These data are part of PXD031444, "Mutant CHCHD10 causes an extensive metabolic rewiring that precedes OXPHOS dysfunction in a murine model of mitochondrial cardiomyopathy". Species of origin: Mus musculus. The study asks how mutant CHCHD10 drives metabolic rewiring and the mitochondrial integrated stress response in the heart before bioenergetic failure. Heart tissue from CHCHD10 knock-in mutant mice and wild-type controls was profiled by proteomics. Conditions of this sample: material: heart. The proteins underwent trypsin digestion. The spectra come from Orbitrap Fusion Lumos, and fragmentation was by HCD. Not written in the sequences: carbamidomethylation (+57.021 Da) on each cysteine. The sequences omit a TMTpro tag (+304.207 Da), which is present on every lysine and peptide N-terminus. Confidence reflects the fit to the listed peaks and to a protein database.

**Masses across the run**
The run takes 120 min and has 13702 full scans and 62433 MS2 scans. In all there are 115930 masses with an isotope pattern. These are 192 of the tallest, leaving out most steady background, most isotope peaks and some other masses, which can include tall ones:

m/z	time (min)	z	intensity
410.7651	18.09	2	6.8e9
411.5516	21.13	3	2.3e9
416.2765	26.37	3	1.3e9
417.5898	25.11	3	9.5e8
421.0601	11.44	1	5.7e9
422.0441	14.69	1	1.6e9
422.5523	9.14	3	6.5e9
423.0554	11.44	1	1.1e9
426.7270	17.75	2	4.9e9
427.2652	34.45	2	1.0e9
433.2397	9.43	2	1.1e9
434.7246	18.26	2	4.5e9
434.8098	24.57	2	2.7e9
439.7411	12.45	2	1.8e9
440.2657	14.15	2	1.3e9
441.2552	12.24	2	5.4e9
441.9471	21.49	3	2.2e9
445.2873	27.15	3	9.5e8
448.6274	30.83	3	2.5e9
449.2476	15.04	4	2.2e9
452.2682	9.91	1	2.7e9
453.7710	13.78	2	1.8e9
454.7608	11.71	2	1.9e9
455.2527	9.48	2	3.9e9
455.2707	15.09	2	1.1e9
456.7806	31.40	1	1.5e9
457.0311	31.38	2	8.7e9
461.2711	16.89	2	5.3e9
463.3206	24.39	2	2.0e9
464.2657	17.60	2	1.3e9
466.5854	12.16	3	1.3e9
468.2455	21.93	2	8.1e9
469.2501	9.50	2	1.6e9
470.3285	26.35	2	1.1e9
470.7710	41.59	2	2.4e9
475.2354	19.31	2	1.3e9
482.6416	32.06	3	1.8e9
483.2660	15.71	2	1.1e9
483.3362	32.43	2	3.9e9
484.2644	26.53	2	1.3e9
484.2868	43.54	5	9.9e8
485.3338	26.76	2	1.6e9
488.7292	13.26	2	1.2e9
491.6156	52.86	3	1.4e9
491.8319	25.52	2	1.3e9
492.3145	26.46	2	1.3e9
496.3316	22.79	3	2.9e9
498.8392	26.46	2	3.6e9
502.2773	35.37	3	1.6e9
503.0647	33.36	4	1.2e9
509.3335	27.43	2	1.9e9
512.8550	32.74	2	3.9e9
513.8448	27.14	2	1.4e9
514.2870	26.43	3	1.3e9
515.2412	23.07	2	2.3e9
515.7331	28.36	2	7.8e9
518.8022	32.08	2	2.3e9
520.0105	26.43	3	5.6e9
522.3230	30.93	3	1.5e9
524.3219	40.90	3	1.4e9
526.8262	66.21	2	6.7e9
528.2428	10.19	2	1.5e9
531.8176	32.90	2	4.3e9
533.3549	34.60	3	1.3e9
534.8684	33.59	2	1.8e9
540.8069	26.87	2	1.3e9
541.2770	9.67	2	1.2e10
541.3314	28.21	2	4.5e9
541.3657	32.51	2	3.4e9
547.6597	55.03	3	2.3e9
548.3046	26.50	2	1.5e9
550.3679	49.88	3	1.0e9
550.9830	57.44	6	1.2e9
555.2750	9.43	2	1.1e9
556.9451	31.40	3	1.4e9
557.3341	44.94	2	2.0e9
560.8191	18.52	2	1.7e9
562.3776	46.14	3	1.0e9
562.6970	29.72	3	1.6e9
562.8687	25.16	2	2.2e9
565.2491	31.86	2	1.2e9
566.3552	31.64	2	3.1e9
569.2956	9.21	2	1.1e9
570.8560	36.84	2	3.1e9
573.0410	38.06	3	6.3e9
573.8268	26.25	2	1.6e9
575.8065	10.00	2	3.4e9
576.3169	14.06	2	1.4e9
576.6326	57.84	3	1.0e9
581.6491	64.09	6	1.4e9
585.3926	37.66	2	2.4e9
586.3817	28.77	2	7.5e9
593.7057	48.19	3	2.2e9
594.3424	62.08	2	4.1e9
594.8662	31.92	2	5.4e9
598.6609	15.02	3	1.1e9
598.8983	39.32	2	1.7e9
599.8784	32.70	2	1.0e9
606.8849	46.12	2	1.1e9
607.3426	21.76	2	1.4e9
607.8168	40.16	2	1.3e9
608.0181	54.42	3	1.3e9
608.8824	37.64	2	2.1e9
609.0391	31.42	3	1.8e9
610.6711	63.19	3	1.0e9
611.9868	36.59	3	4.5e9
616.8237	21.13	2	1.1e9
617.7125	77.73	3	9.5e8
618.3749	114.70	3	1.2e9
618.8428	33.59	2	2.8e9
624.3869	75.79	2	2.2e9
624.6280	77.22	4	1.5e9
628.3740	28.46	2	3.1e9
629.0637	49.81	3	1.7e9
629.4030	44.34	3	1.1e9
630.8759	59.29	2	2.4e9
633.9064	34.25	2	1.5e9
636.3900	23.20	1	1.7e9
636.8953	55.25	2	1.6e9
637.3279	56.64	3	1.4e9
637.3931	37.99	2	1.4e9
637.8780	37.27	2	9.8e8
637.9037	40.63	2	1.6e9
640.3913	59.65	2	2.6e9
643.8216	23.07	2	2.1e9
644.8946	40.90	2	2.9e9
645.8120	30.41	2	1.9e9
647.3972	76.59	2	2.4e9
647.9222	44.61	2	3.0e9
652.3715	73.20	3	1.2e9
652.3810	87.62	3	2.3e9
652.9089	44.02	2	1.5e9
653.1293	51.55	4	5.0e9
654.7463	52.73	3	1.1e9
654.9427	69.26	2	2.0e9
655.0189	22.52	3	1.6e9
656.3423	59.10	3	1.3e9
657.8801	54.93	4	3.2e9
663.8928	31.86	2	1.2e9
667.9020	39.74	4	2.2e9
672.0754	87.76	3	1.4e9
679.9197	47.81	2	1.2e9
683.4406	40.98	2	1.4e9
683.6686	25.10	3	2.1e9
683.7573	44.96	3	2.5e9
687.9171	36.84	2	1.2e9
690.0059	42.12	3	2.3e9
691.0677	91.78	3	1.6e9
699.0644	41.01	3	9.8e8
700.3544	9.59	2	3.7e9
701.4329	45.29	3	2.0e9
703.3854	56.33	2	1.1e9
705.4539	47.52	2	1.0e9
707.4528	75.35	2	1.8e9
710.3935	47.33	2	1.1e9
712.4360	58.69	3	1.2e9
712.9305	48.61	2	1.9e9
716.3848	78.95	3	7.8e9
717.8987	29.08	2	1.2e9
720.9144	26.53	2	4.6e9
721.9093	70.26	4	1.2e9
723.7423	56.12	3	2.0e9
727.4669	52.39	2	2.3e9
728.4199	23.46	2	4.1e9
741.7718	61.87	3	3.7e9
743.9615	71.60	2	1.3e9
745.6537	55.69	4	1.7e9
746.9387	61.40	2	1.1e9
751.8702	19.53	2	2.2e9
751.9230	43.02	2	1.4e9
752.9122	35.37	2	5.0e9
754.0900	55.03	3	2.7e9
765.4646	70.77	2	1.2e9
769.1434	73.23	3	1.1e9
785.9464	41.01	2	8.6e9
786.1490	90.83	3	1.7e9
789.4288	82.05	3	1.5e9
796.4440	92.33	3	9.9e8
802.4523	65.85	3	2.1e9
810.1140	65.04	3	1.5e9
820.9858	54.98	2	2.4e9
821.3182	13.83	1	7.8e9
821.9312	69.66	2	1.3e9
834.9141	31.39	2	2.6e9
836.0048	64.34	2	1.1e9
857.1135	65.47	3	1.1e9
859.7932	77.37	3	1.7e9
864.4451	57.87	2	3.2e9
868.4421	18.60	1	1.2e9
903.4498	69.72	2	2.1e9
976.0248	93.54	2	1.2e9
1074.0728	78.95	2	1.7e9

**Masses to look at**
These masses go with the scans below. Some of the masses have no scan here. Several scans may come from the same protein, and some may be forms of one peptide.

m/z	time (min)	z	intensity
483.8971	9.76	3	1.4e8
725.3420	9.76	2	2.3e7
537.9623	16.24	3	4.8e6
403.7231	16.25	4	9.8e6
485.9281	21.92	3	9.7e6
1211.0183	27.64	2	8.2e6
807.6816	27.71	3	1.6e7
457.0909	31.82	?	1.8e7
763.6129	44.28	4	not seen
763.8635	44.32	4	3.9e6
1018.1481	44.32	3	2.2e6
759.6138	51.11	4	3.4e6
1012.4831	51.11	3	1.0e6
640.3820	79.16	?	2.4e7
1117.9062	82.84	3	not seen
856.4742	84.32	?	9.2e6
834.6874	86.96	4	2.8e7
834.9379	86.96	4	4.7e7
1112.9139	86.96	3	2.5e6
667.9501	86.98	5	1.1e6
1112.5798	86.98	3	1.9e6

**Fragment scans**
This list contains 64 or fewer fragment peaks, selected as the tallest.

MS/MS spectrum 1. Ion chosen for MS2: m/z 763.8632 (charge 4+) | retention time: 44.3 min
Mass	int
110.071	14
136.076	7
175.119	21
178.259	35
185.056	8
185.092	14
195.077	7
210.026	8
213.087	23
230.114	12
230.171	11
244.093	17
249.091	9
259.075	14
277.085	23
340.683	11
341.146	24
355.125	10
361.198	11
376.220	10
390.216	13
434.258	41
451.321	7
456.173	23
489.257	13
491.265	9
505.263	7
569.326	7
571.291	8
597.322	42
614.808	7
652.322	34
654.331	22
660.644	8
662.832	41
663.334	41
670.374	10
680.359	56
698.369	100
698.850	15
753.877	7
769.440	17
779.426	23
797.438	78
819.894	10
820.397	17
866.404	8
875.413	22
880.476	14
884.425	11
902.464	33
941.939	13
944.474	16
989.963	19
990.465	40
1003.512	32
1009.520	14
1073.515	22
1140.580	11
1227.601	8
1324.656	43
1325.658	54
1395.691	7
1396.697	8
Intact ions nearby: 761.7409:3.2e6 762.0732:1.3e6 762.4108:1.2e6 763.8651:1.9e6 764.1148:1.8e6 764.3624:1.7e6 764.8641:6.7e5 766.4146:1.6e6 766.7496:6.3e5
Peaks accounted for:
mz,ion
175.12,y(1) +R
361.20,y(2) +W
489.26,y(3) +Q
652.32,y(4) +Y
902.46,y(6) +HI
1003.51,y(7) +T
1140.58,y(8) +H
1227.60,y(9) +S
1324.66,y(10) +P
662.83,y(10)^2+
1395.69,y(11) +A
819.89,y(14)^2+ +DGA
989.96,y(17)^2+ +PDQ
434.26,b(1) +E
597.32,b(2) +Y
698.37,b(3) +T
797.44,b(4) +V
944.47,b(5) +M[+15.9949]
1073.52,b(6) +E
875.41,y(15)-NH3^2+
680.36,b(3)-H2O
779.43,b(4)-H2O
880.48,b(5)-CH4SO
1009.52,b(6)-CH4SO
569.33,a(2)
670.37,a(3)
769.44,a(4)
185.09,int(PS)
213.09,int(PD)
244.09,int(DQ)
249.09,int(M[+15.9949]E-CO)
259.08,int(M[+15.9949]E-H2O)
277.09,int(M[+15.9949]E)
341.15,int(PDQ)
456.17,int(PDQD)
110.07,Imm-H
136.08,Imm-Y
663.33,y(10)^2+ isotope
820.40,y(14)^2+ isotope
990.47,y(17)^2+ isotope
1325.66,y(10) isotope
1396.70,y(11) isotope
ID: EYTVM[+15.9949]EPDQDGAAPSHTHIYQWR at M+1
Probability correct: 98%

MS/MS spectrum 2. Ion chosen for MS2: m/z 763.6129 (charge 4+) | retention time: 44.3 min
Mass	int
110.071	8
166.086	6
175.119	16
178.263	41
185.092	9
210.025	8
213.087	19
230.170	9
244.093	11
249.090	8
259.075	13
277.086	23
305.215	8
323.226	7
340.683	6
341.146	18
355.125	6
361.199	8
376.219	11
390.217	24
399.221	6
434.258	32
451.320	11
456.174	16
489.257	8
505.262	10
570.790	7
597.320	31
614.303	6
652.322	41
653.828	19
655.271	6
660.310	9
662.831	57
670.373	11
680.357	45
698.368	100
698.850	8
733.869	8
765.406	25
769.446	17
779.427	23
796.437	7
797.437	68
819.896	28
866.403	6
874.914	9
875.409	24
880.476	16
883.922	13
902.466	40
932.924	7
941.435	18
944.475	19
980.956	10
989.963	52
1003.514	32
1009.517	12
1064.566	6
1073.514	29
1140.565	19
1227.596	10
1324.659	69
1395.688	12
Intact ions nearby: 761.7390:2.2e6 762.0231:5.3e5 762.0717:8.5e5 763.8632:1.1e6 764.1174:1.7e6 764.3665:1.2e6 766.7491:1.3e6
Peaks accounted for:
mz,ion
175.12,y(1) +R
361.20,y(2) +W
489.26,y(3) +Q
652.32,y(4) +Y
765.41,y(5) +I
902.47,y(6) +H
1003.51,y(7) +T
1140.57,y(8) +H
570.79,y(8)^2+
1227.60,y(9) +S
614.30,y(9)^2+
1324.66,y(10) +P
662.83,y(10)^2+
1395.69,y(11) +A
733.87,y(12)^2+ +A
819.90,y(14)^2+ +DG
883.92,y(15)^2+ +Q
941.44,y(16)^2+ +D
989.96,y(17)^2+ +P
660.31,y(17)^3+
434.26,b(1) +E
597.32,b(2) +Y
698.37,b(3) +T
797.44,b(4) +V
944.48,b(5) +M[+15.9949]
1073.51,b(6) +E
653.83,y(10)-H2O^2+
874.91,y(15)-H2O^2+
875.41,y(15)-NH3^2+
932.92,y(16)-NH3^2+
980.96,y(17)-H2O^2+
680.36,b(3)-H2O
779.43,b(4)-H2O
880.48,b(5)-CH4SO
1009.52,b(6)-CH4SO
670.37,a(3)
769.45,a(4)
185.09,int(PS)
213.09,int(PD)
244.09,int(DQ)
249.09,int(M[+15.9949]E-CO)
259.08,int(M[+15.9949]E-H2O)
277.09,int(M[+15.9949]E)
341.15,int(PDQ)
456.17,int(PDQD)
110.07,Imm-H
305.22,whole tag
ID: EYTVM[+15.9949]EPDQDGAAPSHTHIYQWR
Probability correct: 99%

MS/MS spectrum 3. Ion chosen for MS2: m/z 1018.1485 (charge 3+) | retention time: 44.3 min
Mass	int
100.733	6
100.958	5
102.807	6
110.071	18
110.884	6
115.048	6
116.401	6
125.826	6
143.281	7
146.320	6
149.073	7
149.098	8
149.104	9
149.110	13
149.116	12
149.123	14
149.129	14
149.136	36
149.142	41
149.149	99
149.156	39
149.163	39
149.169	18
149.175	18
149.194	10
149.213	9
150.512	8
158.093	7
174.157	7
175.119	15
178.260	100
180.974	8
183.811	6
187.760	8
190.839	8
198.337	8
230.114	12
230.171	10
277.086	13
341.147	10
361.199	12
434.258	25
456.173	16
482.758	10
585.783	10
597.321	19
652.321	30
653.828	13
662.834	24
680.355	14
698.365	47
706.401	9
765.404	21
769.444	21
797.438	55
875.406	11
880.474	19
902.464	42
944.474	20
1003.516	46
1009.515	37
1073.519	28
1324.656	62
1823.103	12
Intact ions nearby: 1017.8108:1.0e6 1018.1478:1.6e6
Peaks accounted for:
mz,ion
175.12,y(1) +R
361.20,y(2) +W
652.32,y(4) +YQ
765.40,y(5) +I
902.46,y(6) +H
1003.52,y(7) +T
1324.66,y(10) +PSH
662.83,y(10)^2+
434.26,b(1) +E
597.32,b(2) +Y
698.37,b(3) +T
797.44,b(4) +V
944.47,b(5) +M[+15.9949]
1073.52,b(6) +E
158.09,y(1)-NH3
653.83,y(10)-H2O^2+
875.41,y(15)-NH3^2+
680.36,b(3)-H2O
880.47,b(5)-CH4SO
1009.52,b(6)-CH4SO
769.44,a(4)
341.15,int(PDQ)
456.17,int(PDQD)
110.07,Imm-H
ID: EYTVM[+15.9949]EPDQDGAAPSHTHIYQWR at M+1
Probability correct: 98%

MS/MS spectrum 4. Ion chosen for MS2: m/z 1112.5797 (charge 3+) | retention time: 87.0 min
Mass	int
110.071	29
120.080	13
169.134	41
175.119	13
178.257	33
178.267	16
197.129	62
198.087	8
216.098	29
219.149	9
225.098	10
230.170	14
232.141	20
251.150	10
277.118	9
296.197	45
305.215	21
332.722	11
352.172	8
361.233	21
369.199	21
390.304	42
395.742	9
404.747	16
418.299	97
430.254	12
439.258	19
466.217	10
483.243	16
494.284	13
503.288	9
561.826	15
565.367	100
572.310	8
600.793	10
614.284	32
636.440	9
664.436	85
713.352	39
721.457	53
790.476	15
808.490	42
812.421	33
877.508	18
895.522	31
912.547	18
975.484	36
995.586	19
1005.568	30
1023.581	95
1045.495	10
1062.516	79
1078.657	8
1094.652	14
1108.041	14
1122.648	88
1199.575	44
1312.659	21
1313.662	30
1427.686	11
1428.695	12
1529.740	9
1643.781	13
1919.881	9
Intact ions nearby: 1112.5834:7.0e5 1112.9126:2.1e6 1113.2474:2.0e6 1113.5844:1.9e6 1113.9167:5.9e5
Peaks accounted for:
mz,ion
175.12,y(1) +R
232.14,y(2) +G
369.20,y(3) +H
483.24,y(4) +N
614.28,y(5) +M
713.35,y(6) +V
812.42,y(7) +V
975.48,y(8) +Y
1062.52,y(9) +S
1199.58,y(10) +H
1312.66,y(11) +L
1427.69,y(12) +D
418.30,b(1) +I
565.37,b(2) +F
664.44,b(3) +V
721.46,b(4) +G
808.49,b(5) +S
895.52,b(6) +S
1023.58,b(7) +Q
1122.65,b(8) +V
352.17,y(3)-NH3
466.22,y(4)-NH3
1045.50,y(9)-NH3
790.48,b(5)-H2O
877.51,b(6)-H2O
1005.57,b(7)-H2O
390.30,a(1)
636.44,a(3)
995.59,a(7)
1094.65,a(8)
169.13,int(VP-CO)
197.13,int(VP)
198.09,int(SQ-H2O)
216.10,int(SQ)
225.10,int(HS)
251.15,int(LH)
277.12,int(FE)
296.20,int(VPV)
572.31,int(PVVFE)
110.07,Imm-H
120.08,Imm-F
305.22,whole tag
1313.66,y(11) isotope
1428.70,y(12) isotope
ID: IFVGSSQVPVVFENTDLHSYVVMNHGR
Probability correct: 99%

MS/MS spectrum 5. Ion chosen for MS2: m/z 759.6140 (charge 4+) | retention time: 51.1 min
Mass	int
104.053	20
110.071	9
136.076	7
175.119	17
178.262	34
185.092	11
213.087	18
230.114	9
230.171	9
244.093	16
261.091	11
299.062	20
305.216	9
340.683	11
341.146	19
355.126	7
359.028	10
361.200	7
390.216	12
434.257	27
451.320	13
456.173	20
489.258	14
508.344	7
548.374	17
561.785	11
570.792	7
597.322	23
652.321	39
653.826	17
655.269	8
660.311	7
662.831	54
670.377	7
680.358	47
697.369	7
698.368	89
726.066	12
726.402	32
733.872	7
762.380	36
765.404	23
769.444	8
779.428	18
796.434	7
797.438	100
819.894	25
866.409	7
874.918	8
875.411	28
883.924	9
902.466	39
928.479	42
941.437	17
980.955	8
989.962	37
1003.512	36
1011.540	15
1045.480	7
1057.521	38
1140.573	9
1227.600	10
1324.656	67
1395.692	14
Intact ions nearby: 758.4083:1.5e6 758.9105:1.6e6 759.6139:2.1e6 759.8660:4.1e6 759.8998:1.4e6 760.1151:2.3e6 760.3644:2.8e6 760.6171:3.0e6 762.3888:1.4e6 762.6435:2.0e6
Against scan 2, this peptide measures about 16.00 Da lighter. Shared peaks include scan 2's y(10)^2+, y(11), y(12)^2+, y(14)^2+, y(15)^2+, y(16)^2+, y(17)^2+ and y(17)^3+. Shifted by that mass: that scan's b(5) to 928.48, b(6) to 1057.52.
Peaks accounted for:
mz,ion
175.12,y(1) +R
361.20,y(2) +W
489.26,y(3) +Q
652.32,y(4) +Y
765.40,y(5) +I
902.47,y(6) +H
1003.51,y(7) +T
1140.57,y(8) +H
570.79,y(8)^2+
1227.60,y(9) +S
1324.66,y(10) +P
662.83,y(10)^2+
1395.69,y(11) +A
733.87,y(12)^2+ +A
762.38,y(13)^2+ +G
819.89,y(14)^2+ +D
883.92,y(15)^2+ +Q
941.44,y(16)^2+ +D
989.96,y(17)^2+ +P
660.31,y(17)^3+
434.26,b(1) +E
597.32,b(2) +Y
698.37,b(3) +T
797.44,b(4) +V
928.48,b(5) +M
1057.52,b(6) +E
561.79,y(8)-H2O^2+
653.83,y(10)-H2O^2+
874.92,y(15)-H2O^2+
875.41,y(15)-NH3^2+
980.96,y(17)-H2O^2+
1045.48,y(18)-H2O^2+
680.36,b(3)-H2O
779.43,b(4)-H2O
670.38,a(3)
769.44,a(4)
185.09,int(PS)
213.09,int(PD)
244.09,int(DQ)
261.09,int(ME)
341.15,int(PDQ)
456.17,int(PDQD)
104.05,Imm-M
110.07,Imm-H
136.08,Imm-Y
305.22,whole tag
ID: EYTVMEPDQDGAAPSHTHIYQWR
Probability correct: 99%

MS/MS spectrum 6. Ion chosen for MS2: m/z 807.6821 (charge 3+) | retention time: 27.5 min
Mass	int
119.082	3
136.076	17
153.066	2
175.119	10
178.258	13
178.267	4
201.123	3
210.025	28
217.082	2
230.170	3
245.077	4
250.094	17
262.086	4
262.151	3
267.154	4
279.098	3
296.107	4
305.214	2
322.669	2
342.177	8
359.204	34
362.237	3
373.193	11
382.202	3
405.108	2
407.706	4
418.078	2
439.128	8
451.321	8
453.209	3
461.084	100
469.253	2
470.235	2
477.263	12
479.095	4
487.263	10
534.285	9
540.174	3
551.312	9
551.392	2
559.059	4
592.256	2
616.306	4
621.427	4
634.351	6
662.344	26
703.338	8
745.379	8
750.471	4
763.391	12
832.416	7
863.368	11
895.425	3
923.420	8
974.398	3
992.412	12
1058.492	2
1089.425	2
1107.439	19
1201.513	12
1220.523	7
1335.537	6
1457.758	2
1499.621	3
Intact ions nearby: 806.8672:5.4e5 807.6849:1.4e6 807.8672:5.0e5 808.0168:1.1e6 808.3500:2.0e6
Peaks accounted for:
mz,ion
175.12,y(1) +R
262.15,y(2) +S
359.20,y(3) +P
487.26,y(4) +Q
616.31,y(5) +E
703.34,y(6) +S
863.37,y(7) +C
992.41,y(8) +E
1107.44,y(9) +D
1220.52,y(10) +I
362.24,b(1) +G
477.26,b(2) +D
534.29,b(3) +G
662.34,b(4) +Q
763.39,b(5) +T
923.42,b(6) +C
1201.51,b(8) +YD
342.18,y(3)-NH3
469.25,y(4)-H2O
470.24,y(4)-NH3
974.40,y(8)-H2O
1089.43,y(9)-H2O
745.38,b(5)-H2O
634.35,a(4)
895.43,a(6)
217.08,int(SE)
245.08,int(DE)
262.09,int(TC)
279.10,int(YD)
405.11,int(DEC)
439.13,int(CYD)
540.17,int(TCYD)
136.08,Imm-Y
305.21,whole tag
ID: GDGQTCYDIDECSEQPSR
Probability correct: 99%

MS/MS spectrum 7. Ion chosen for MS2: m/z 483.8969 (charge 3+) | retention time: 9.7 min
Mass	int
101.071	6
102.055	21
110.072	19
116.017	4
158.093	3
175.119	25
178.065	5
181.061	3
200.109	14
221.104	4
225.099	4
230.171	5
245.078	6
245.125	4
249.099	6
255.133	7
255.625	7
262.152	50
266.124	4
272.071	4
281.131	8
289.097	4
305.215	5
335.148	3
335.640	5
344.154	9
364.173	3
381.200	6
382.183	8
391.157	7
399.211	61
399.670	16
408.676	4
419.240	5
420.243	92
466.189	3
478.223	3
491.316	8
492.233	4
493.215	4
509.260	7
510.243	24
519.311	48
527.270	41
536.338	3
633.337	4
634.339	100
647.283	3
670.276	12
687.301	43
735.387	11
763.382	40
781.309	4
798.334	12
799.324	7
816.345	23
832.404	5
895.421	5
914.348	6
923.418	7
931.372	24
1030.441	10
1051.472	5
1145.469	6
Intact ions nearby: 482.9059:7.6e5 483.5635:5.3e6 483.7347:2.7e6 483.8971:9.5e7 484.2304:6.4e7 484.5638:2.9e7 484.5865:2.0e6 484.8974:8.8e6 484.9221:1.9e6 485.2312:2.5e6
Peaks accounted for:
mz,ion
175.12,y(1) +R
262.15,y(2) +S
399.21,y(3) +H
200.11,y(3)^2+
527.27,y(4) +Q
687.30,y(5) +C
344.15,y(5)^2+
816.35,y(6) +E
408.68,y(6)^2+
931.37,y(7) +D
466.19,y(7)^2+
1030.44,y(8) +V
420.24,b(1) +D
519.31,b(2) +V
634.34,b(3) +D
763.38,b(4) +E
923.42,b(5) +C
1051.47,b(6) +Q
158.09,y(1)-NH3
245.13,y(2)-NH3
381.20,y(3)-H2O
382.18,y(3)-NH3
509.26,y(4)-H2O
510.24,y(4)-NH3
255.13,y(4)-H2O^2+
255.63,y(4)-NH3^2+
670.28,y(5)-NH3
335.15,y(5)-H2O^2+
335.64,y(5)-NH3^2+
798.33,y(6)-H2O
799.32,y(6)-NH3
399.67,y(6)-H2O^2+
914.35,y(7)-NH3
491.32,a(2)
735.39,a(4)
895.42,a(5)
478.22,p-NH3^3+
225.10,int(HS)
245.08,int(DE)
266.12,int(QH)
289.10,int(CQ)
101.07,Imm-Q
102.06,Imm-E
110.07,Imm-H
305.22,whole tag
ID: DVDECQHSR
Probability correct: 99%

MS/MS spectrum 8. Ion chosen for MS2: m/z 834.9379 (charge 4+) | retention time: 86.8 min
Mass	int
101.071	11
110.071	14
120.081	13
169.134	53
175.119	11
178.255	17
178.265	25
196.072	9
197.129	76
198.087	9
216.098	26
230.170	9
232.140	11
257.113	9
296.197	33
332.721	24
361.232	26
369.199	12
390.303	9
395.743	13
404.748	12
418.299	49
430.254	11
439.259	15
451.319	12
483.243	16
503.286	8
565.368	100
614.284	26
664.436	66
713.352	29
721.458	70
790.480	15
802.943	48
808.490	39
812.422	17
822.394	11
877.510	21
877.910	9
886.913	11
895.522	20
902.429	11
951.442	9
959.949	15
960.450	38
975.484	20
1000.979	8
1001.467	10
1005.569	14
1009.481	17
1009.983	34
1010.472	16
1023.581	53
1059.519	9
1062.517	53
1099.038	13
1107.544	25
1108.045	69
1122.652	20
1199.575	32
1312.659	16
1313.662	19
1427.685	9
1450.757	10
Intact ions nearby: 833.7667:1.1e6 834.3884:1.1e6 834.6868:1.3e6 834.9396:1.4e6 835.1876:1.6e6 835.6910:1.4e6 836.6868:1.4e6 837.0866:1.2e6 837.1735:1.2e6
Peaks accounted for:
mz,ion
175.12,y(1) +R
232.14,y(2) +G
369.20,y(3) +H
483.24,y(4) +N
614.28,y(5) +M
713.35,y(6) +V
812.42,y(7) +V
975.48,y(8) +Y
1062.52,y(9) +S
1199.58,y(10) +H
1312.66,y(11) +L
1427.69,y(12) +D
959.95,y(16)^2+
1009.48,y(17)^2+ +V
1107.54,y(19)^2+ +PV
418.30,b(1) +I
565.37,b(2) +F
664.44,b(3) +V
721.46,b(4) +G
808.49,b(5) +S
895.52,b(6) +S
1023.58,b(7) +Q
1122.65,b(8) +V
951.44,y(16)-NH3^2+
1099.04,y(19)-NH3^2+
790.48,b(5)-H2O
877.51,b(6)-H2O
1005.57,b(7)-H2O
390.30,a(1)
169.13,int(VP-CO)
197.13,int(VP)
198.09,int(SQ-H2O)
216.10,int(SQ)
296.20,int(VPV)
101.07,Imm-Q
110.07,Imm-H
120.08,Imm-F
960.45,y(16)^2+ isotope
1009.98,y(17)^2+ isotope
1108.05,y(19)^2+ isotope
1313.66,y(11) isotope
ID: IFVGSSQVPVVFENTDLHSYVVMNHGR at M+1
Probability correct: 90%

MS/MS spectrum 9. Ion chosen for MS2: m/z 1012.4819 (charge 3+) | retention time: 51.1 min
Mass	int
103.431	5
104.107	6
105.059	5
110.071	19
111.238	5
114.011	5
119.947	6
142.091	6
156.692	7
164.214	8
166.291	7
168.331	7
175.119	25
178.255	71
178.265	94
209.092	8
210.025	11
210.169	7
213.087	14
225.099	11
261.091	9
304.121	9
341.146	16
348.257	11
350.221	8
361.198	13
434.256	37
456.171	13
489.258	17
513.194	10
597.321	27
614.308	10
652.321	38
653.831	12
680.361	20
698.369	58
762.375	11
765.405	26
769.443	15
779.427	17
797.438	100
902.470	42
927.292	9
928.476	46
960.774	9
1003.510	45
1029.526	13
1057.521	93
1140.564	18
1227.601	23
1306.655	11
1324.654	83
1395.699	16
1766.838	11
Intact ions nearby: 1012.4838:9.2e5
The same neutral mass as scan 5, at another charge and at about the same time. The peaks in common include that scan's y(5), y(6), y(7), y(8), y(9), y(10), y(11) and y(13)^2+.
Peaks accounted for:
mz,ion
175.12,y(1) +R
361.20,y(2) +W
489.26,y(3) +Q
652.32,y(4) +Y
765.41,y(5) +I
902.47,y(6) +H
1003.51,y(7) +T
1140.56,y(8) +H
1227.60,y(9) +S
614.31,y(9)^2+
1324.65,y(10) +P
1395.70,y(11) +A
762.38,y(13)^2+ +GA
1766.84,y(15) +QD
434.26,b(1) +E
597.32,b(2) +Y
698.37,b(3) +T
797.44,b(4) +V
928.48,b(5) +M
1057.52,b(6) +E
1306.66,y(10)-H2O
653.83,y(10)-H2O^2+
680.36,b(3)-H2O
779.43,b(4)-H2O
769.44,a(4)
1029.53,a(6)
213.09,int(PD)
225.10,int(SH)
261.09,int(ME)
341.15,int(PDQ)
456.17,int(PDQD)
513.19,int(PDQDG)
110.07,Imm-H
ID: EYTVMEPDQDGAAPSHTHIYQWR
Probability correct: 99%

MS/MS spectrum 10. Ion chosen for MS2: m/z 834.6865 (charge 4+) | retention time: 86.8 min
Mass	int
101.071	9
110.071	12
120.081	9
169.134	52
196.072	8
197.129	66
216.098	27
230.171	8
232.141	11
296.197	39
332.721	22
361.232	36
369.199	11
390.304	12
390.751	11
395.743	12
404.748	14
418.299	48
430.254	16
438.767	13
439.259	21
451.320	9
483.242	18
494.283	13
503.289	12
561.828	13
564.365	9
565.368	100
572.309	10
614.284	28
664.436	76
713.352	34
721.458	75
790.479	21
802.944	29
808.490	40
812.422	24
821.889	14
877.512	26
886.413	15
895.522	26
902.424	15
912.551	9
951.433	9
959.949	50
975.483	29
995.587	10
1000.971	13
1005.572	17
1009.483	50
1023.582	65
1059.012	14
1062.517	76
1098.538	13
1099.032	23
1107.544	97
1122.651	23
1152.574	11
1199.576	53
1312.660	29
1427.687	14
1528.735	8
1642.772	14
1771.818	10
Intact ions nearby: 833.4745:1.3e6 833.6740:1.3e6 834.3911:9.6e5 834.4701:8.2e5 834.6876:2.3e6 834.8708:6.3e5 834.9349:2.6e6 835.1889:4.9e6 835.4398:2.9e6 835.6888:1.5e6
The same neutral mass as scan 4, at another charge and at about the same time. The peaks in common include scan 4's y(5), y(6), y(7), y(8), y(9), y(10), y(11) and y(12).
Peaks accounted for:
mz,ion
232.14,y(2) +GR
369.20,y(3) +H
483.24,y(4) +N
614.28,y(5) +M
713.35,y(6) +V
812.42,y(7) +V
975.48,y(8) +Y
1062.52,y(9) +S
1199.58,y(10) +H
1312.66,y(11) +L
1427.69,y(12) +D
1528.74,y(13) +T
1642.77,y(14) +N
821.89,y(14)^2+
1771.82,y(15) +E
886.41,y(15)^2+
959.95,y(16)^2+ +F
1009.48,y(17)^2+ +V
1059.01,y(18)^2+ +V
1107.54,y(19)^2+ +P
418.30,b(1) +I
565.37,b(2) +F
664.44,b(3) +V
721.46,b(4) +G
808.49,b(5) +S
895.52,b(6) +S
1023.58,b(7) +Q
1122.65,b(8) +V
951.43,y(16)-NH3^2+
1000.97,y(17)-NH3^2+
1098.54,y(19)-H2O^2+
1099.03,y(19)-NH3^2+
790.48,b(5)-H2O
877.51,b(6)-H2O
1005.57,b(7)-H2O
390.30,a(1)
995.59,a(7)
169.13,int(VP-CO)
197.13,int(VP)
216.10,int(SQ)
296.20,int(VPV)
572.31,int(PVVFE)
101.07,Imm-Q
110.07,Imm-H
120.08,Imm-F
ID: IFVGSSQVPVVFENTDLHSYVVMNHGR
Probability correct: 99%

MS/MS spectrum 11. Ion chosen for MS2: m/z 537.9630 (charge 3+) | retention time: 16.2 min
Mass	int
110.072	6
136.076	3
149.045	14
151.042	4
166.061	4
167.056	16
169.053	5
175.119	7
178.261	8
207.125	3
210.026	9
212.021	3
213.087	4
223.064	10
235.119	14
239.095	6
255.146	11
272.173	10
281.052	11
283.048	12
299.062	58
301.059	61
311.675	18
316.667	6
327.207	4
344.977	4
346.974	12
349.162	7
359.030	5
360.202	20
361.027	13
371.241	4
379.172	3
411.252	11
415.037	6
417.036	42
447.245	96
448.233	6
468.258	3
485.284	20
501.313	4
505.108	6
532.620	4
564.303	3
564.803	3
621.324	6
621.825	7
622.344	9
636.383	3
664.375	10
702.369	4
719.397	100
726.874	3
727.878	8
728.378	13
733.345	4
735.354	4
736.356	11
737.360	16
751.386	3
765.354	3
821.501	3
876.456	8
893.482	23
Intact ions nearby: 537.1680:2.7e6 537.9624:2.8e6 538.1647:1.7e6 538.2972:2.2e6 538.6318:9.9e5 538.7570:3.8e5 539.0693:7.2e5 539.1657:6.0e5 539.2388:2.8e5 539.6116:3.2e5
Peaks accounted for:
mz,ion
175.12,y(1) +R
272.17,y(2) +P
371.24,y(3) +V
485.28,y(4) +N
622.34,y(5) +H
311.68,y(5)^2+
719.40,y(6) +P
360.20,y(6)^2+
893.48,b(5)
447.25,b(5)^2+
564.30,b(7)^2+ +PH
621.32,b(8)^2+ +N
255.15,y(2)-NH3
468.26,y(4)-NH3
702.37,y(6)-NH3
501.31,b(2)-NH3
664.38,b(3)-NH3
876.46,b(5)-NH3
207.13,int(PH-CO)
213.09,int(PD)
235.12,int(PH)
349.16,int(PHN)
448.23,int(PHNV)
110.07,Imm-H
136.08,Imm-Y
564.80,b(7)^2+ isotope
621.83,b(8)^2+ isotope
ID: RGYPDPHNVPR
Probability correct: 99%

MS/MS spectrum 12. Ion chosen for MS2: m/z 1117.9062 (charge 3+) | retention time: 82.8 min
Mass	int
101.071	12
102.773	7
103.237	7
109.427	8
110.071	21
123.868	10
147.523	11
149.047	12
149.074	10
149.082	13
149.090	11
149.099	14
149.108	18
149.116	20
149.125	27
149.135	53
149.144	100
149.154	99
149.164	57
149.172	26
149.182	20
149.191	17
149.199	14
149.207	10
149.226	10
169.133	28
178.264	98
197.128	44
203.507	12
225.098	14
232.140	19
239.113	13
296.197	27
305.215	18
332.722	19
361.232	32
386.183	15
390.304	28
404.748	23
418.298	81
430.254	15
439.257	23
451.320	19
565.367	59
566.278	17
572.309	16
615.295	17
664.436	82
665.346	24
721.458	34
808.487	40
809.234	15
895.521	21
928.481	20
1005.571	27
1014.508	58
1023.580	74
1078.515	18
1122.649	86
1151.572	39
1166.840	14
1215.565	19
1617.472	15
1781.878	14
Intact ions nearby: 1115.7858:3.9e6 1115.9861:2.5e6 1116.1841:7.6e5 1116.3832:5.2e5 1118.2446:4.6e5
Against scan 4, this peptide measures about 15.98 Da heavier. Shared peaks include scan 4's b(2), b(3), b(4), b(5), b(6), b(7), b(8) and y(2). Shifted by that mass: that scan's y(9) to 1078.52, y(10) to 1215.57.
Peaks accounted for:
mz,ion
232.14,y(2) +GR
1078.52,y(9)
1215.57,y(10) +H
418.30,b(1) +I
565.37,b(2) +F
664.44,b(3) +V
721.46,b(4) +G
808.49,b(5) +S
895.52,b(6) +S
1023.58,b(7) +Q
1122.65,b(8) +V
566.28,y(5)-CH4SO
665.35,y(6)-CH4SO
1014.51,y(9)-CH4SO
1151.57,y(10)-CH4SO
1005.57,b(7)-H2O
390.30,a(1)
296.20,int(VPV)
572.31,int(PVVFE)
101.07,Imm-Q
110.07,Imm-H
305.22,whole tag
ID: IFVGSSQVPVVFENTDLHSYVVM[+15.9949]NHGR
Probability correct: 90%

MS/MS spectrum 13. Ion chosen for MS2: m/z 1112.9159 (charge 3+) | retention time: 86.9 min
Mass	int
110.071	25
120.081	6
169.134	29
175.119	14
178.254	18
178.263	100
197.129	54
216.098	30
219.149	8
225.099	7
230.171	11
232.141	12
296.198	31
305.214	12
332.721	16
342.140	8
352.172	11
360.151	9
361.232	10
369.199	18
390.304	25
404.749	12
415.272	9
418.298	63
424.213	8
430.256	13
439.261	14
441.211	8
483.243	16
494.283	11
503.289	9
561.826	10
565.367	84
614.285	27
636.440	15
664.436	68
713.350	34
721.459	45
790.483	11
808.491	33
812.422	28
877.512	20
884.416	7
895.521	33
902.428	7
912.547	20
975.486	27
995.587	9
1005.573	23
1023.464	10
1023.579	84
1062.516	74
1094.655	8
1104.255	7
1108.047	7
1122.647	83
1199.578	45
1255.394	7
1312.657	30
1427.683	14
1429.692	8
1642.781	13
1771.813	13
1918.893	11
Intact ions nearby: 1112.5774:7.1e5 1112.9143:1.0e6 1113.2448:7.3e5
Peaks accounted for:
mz,ion
175.12,y(1) +R
232.14,y(2) +G
369.20,y(3) +H
483.24,y(4) +N
614.29,y(5) +M
713.35,y(6) +V
812.42,y(7) +V
975.49,y(8) +Y
1062.52,y(9) +S
1199.58,y(10) +H
1312.66,y(11) +L
1427.68,y(12) +D
1642.78,y(14) +NT
1771.81,y(15) +E
1918.89,y(16) +F
418.30,b(1) +I
565.37,b(2) +F
664.44,b(3) +V
721.46,b(4) +G
808.49,b(5) +S
895.52,b(6) +S
1023.58,b(7) +Q
1122.65,b(8) +V
352.17,y(3)-NH3
790.48,b(5)-H2O
877.51,b(6)-H2O
1005.57,b(7)-H2O
390.30,a(1)
636.44,a(3)
995.59,a(7)
1094.66,a(8)
169.13,int(VP-CO)
197.13,int(VP)
216.10,int(SQ)
225.10,int(HS)
296.20,int(VPV)
360.15,int(GSSQ)
110.07,Imm-H
120.08,Imm-F
305.21,whole tag
ID: IFVGSSQVPVVFENTDLHSYVVMNHGR at M+1
Probability correct: 99%

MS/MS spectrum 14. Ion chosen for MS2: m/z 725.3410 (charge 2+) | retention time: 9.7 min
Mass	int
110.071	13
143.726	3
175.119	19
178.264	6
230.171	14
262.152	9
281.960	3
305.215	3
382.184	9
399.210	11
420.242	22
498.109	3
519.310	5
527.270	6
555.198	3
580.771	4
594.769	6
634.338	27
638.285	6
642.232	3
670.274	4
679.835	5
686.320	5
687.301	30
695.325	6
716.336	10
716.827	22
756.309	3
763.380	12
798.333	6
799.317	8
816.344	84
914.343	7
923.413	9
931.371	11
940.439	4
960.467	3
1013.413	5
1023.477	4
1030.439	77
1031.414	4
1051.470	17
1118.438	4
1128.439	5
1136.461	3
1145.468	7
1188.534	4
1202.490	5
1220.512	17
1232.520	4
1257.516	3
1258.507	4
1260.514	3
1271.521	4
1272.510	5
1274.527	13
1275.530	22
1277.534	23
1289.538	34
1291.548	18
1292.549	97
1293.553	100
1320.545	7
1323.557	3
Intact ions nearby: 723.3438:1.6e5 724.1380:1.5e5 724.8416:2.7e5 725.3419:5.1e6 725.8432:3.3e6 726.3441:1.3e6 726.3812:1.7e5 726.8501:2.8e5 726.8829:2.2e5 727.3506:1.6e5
Same neutral mass as scan 7, in a different charge state and at about the same time. Shared peaks include scan 7's y(1), y(2), y(3), y(4), y(5), y(6), y(7) and y(8).
Peaks accounted for:
mz,ion
175.12,y(1) +R
262.15,y(2) +S
399.21,y(3) +H
527.27,y(4) +Q
687.30,y(5) +C
816.34,y(6) +E
931.37,y(7) +D
1030.44,y(8) +V
420.24,b(1) +D
519.31,b(2) +V
634.34,b(3) +D
763.38,b(4) +E
923.41,b(5) +C
1051.47,b(6) +Q
1188.53,b(7) +H
594.77,b(7)^2+
638.29,b(8)^2+ +S
382.18,y(3)-NH3
670.27,y(5)-NH3
798.33,y(6)-H2O
799.32,y(6)-NH3
914.34,y(7)-NH3
1013.41,y(8)-NH3
1023.48,a(6)
716.34,p-H2O^2+
716.83,p-NH3^2+
555.20,int(ECQH)
110.07,Imm-H
305.22,whole tag
ID: DVDECQHSR
Probability correct: 99%

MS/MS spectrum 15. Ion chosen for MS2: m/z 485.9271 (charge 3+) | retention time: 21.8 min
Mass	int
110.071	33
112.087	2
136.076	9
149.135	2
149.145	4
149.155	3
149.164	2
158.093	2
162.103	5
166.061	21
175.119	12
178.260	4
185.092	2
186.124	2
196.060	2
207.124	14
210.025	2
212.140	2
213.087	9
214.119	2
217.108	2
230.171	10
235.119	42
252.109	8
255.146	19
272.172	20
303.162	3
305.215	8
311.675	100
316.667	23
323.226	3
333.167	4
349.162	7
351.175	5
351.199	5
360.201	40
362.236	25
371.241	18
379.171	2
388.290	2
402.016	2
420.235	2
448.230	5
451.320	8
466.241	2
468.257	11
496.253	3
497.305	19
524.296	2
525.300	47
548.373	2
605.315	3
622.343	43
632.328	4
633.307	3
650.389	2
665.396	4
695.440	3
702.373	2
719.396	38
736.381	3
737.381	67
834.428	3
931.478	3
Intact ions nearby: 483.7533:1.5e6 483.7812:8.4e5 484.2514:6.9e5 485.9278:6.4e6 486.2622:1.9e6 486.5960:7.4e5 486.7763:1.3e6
Relative to scan 11, this peptide measures about 156.11 Da lighter. The peaks in common include scan 11's y(1), y(2), y(3), y(5)^2+, y(6) and y(6)^2+. Moved by the same mass: scan 11's b(5) to 737.38 (b(4) here).
Peaks accounted for:
mz,ion
175.12,y(1) +R
272.17,y(2) +P
371.24,y(3) +V
186.12,y(3)^2+
311.68,y(5)^2+ +HN
719.40,y(6) +P
360.20,y(6)^2+
931.48,y(8) +PD
466.24,y(8)^2+
362.24,b(1) +G
525.30,b(2) +Y
737.38,b(4) +PD
834.43,b(5) +P
158.09,y(1)-NH3
255.15,y(2)-NH3
468.26,y(4)-NH3
605.32,y(5)-NH3
303.16,y(5)-NH3^2+
702.37,y(6)-NH3
632.33,b(9)-H2O^2+
497.31,a(2)
185.09,int(PD-CO)
207.12,int(PH-CO)
213.09,int(PD)
214.12,int(NV)
235.12,int(PH)
252.11,int(HN)
349.16,int(PHN)
351.18,int(HNV)
448.23,int(PHNV)
110.07,Imm-H
112.09,Imm-R-NH3
136.08,Imm-Y
305.22,whole tag
ID: GYPDPHNVPR
Probability correct: 99%

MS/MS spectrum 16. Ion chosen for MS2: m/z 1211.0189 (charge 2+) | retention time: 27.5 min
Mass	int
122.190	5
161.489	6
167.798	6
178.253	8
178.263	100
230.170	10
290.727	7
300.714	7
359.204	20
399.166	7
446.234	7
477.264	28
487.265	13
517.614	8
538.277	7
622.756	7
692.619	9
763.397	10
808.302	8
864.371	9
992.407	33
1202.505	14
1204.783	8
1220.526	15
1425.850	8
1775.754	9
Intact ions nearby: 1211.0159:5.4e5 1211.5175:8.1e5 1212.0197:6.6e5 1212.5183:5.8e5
The same neutral mass as scan 6, in a different charge state and at about the same time. Recurring here: scan 6's b(2), b(5), y(3), y(4), y(8) and y(10).
Peaks accounted for:
mz,ion
359.20,y(3) +PSR
487.27,y(4) +Q
992.41,y(8)
1220.53,y(10) +ID
477.26,b(2) +GD
763.40,b(5) +GQT
1202.51,p-NH3^2+
ID: GDGQTCYDIDECSEQPSR
Probability correct: 90%

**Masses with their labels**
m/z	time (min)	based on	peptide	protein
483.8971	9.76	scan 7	DVDECQHSR	Nid1
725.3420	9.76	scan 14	DVDECQHSR	Nid1
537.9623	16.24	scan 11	RGYPDPHNVPR	Nid1
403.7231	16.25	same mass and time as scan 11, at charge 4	RGYPDPHNVPR	Nid1
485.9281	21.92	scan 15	GYPDPHNVPR	Nid1
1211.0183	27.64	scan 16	GDGQTCYDIDECSEQPSR	Nid1
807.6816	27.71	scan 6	GDGQTCYDIDECSEQPSR	Nid1
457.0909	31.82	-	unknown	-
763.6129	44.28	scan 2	EYTVM[+15.9949]EPDQDGAAPSHTHIYQWR	Nid1
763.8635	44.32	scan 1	EYTVM[+15.9949]EPDQDGAAPSHTHIYQWR at M+1	Nid1
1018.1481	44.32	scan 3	EYTVM[+15.9949]EPDQDGAAPSHTHIYQWR at M+1	Nid1
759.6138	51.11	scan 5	EYTVMEPDQDGAAPSHTHIYQWR	Nid1
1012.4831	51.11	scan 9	EYTVMEPDQDGAAPSHTHIYQWR	Nid1
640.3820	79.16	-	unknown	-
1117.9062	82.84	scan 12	IFVGSSQVPVVFENTDLHSYVVM[+15.9949]NHGR	Nid1
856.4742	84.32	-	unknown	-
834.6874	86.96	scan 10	IFVGSSQVPVVFENTDLHSYVVMNHGR	Nid1
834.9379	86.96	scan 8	IFVGSSQVPVVFENTDLHSYVVMNHGR at M+1	Nid1
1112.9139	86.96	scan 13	IFVGSSQVPVVFENTDLHSYVVMNHGR at M+1	Nid1
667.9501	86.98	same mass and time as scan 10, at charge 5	IFVGSSQVPVVFENTDLHSYVVMNHGR	Nid1
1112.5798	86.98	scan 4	IFVGSSQVPVVFENTDLHSYVVMNHGR	Nid1

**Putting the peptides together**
- Scans 1, 2, 3, 4, 5, 6, 7, 8, 9, 10, 11, 12, 13, 14, 15 and 16: 6 peptides of Nidogen-1 (Nid1, P10493). These scans cover residues 318-328, 440-466, 586-608, 701-718 and 800-808 of its 1245 residues.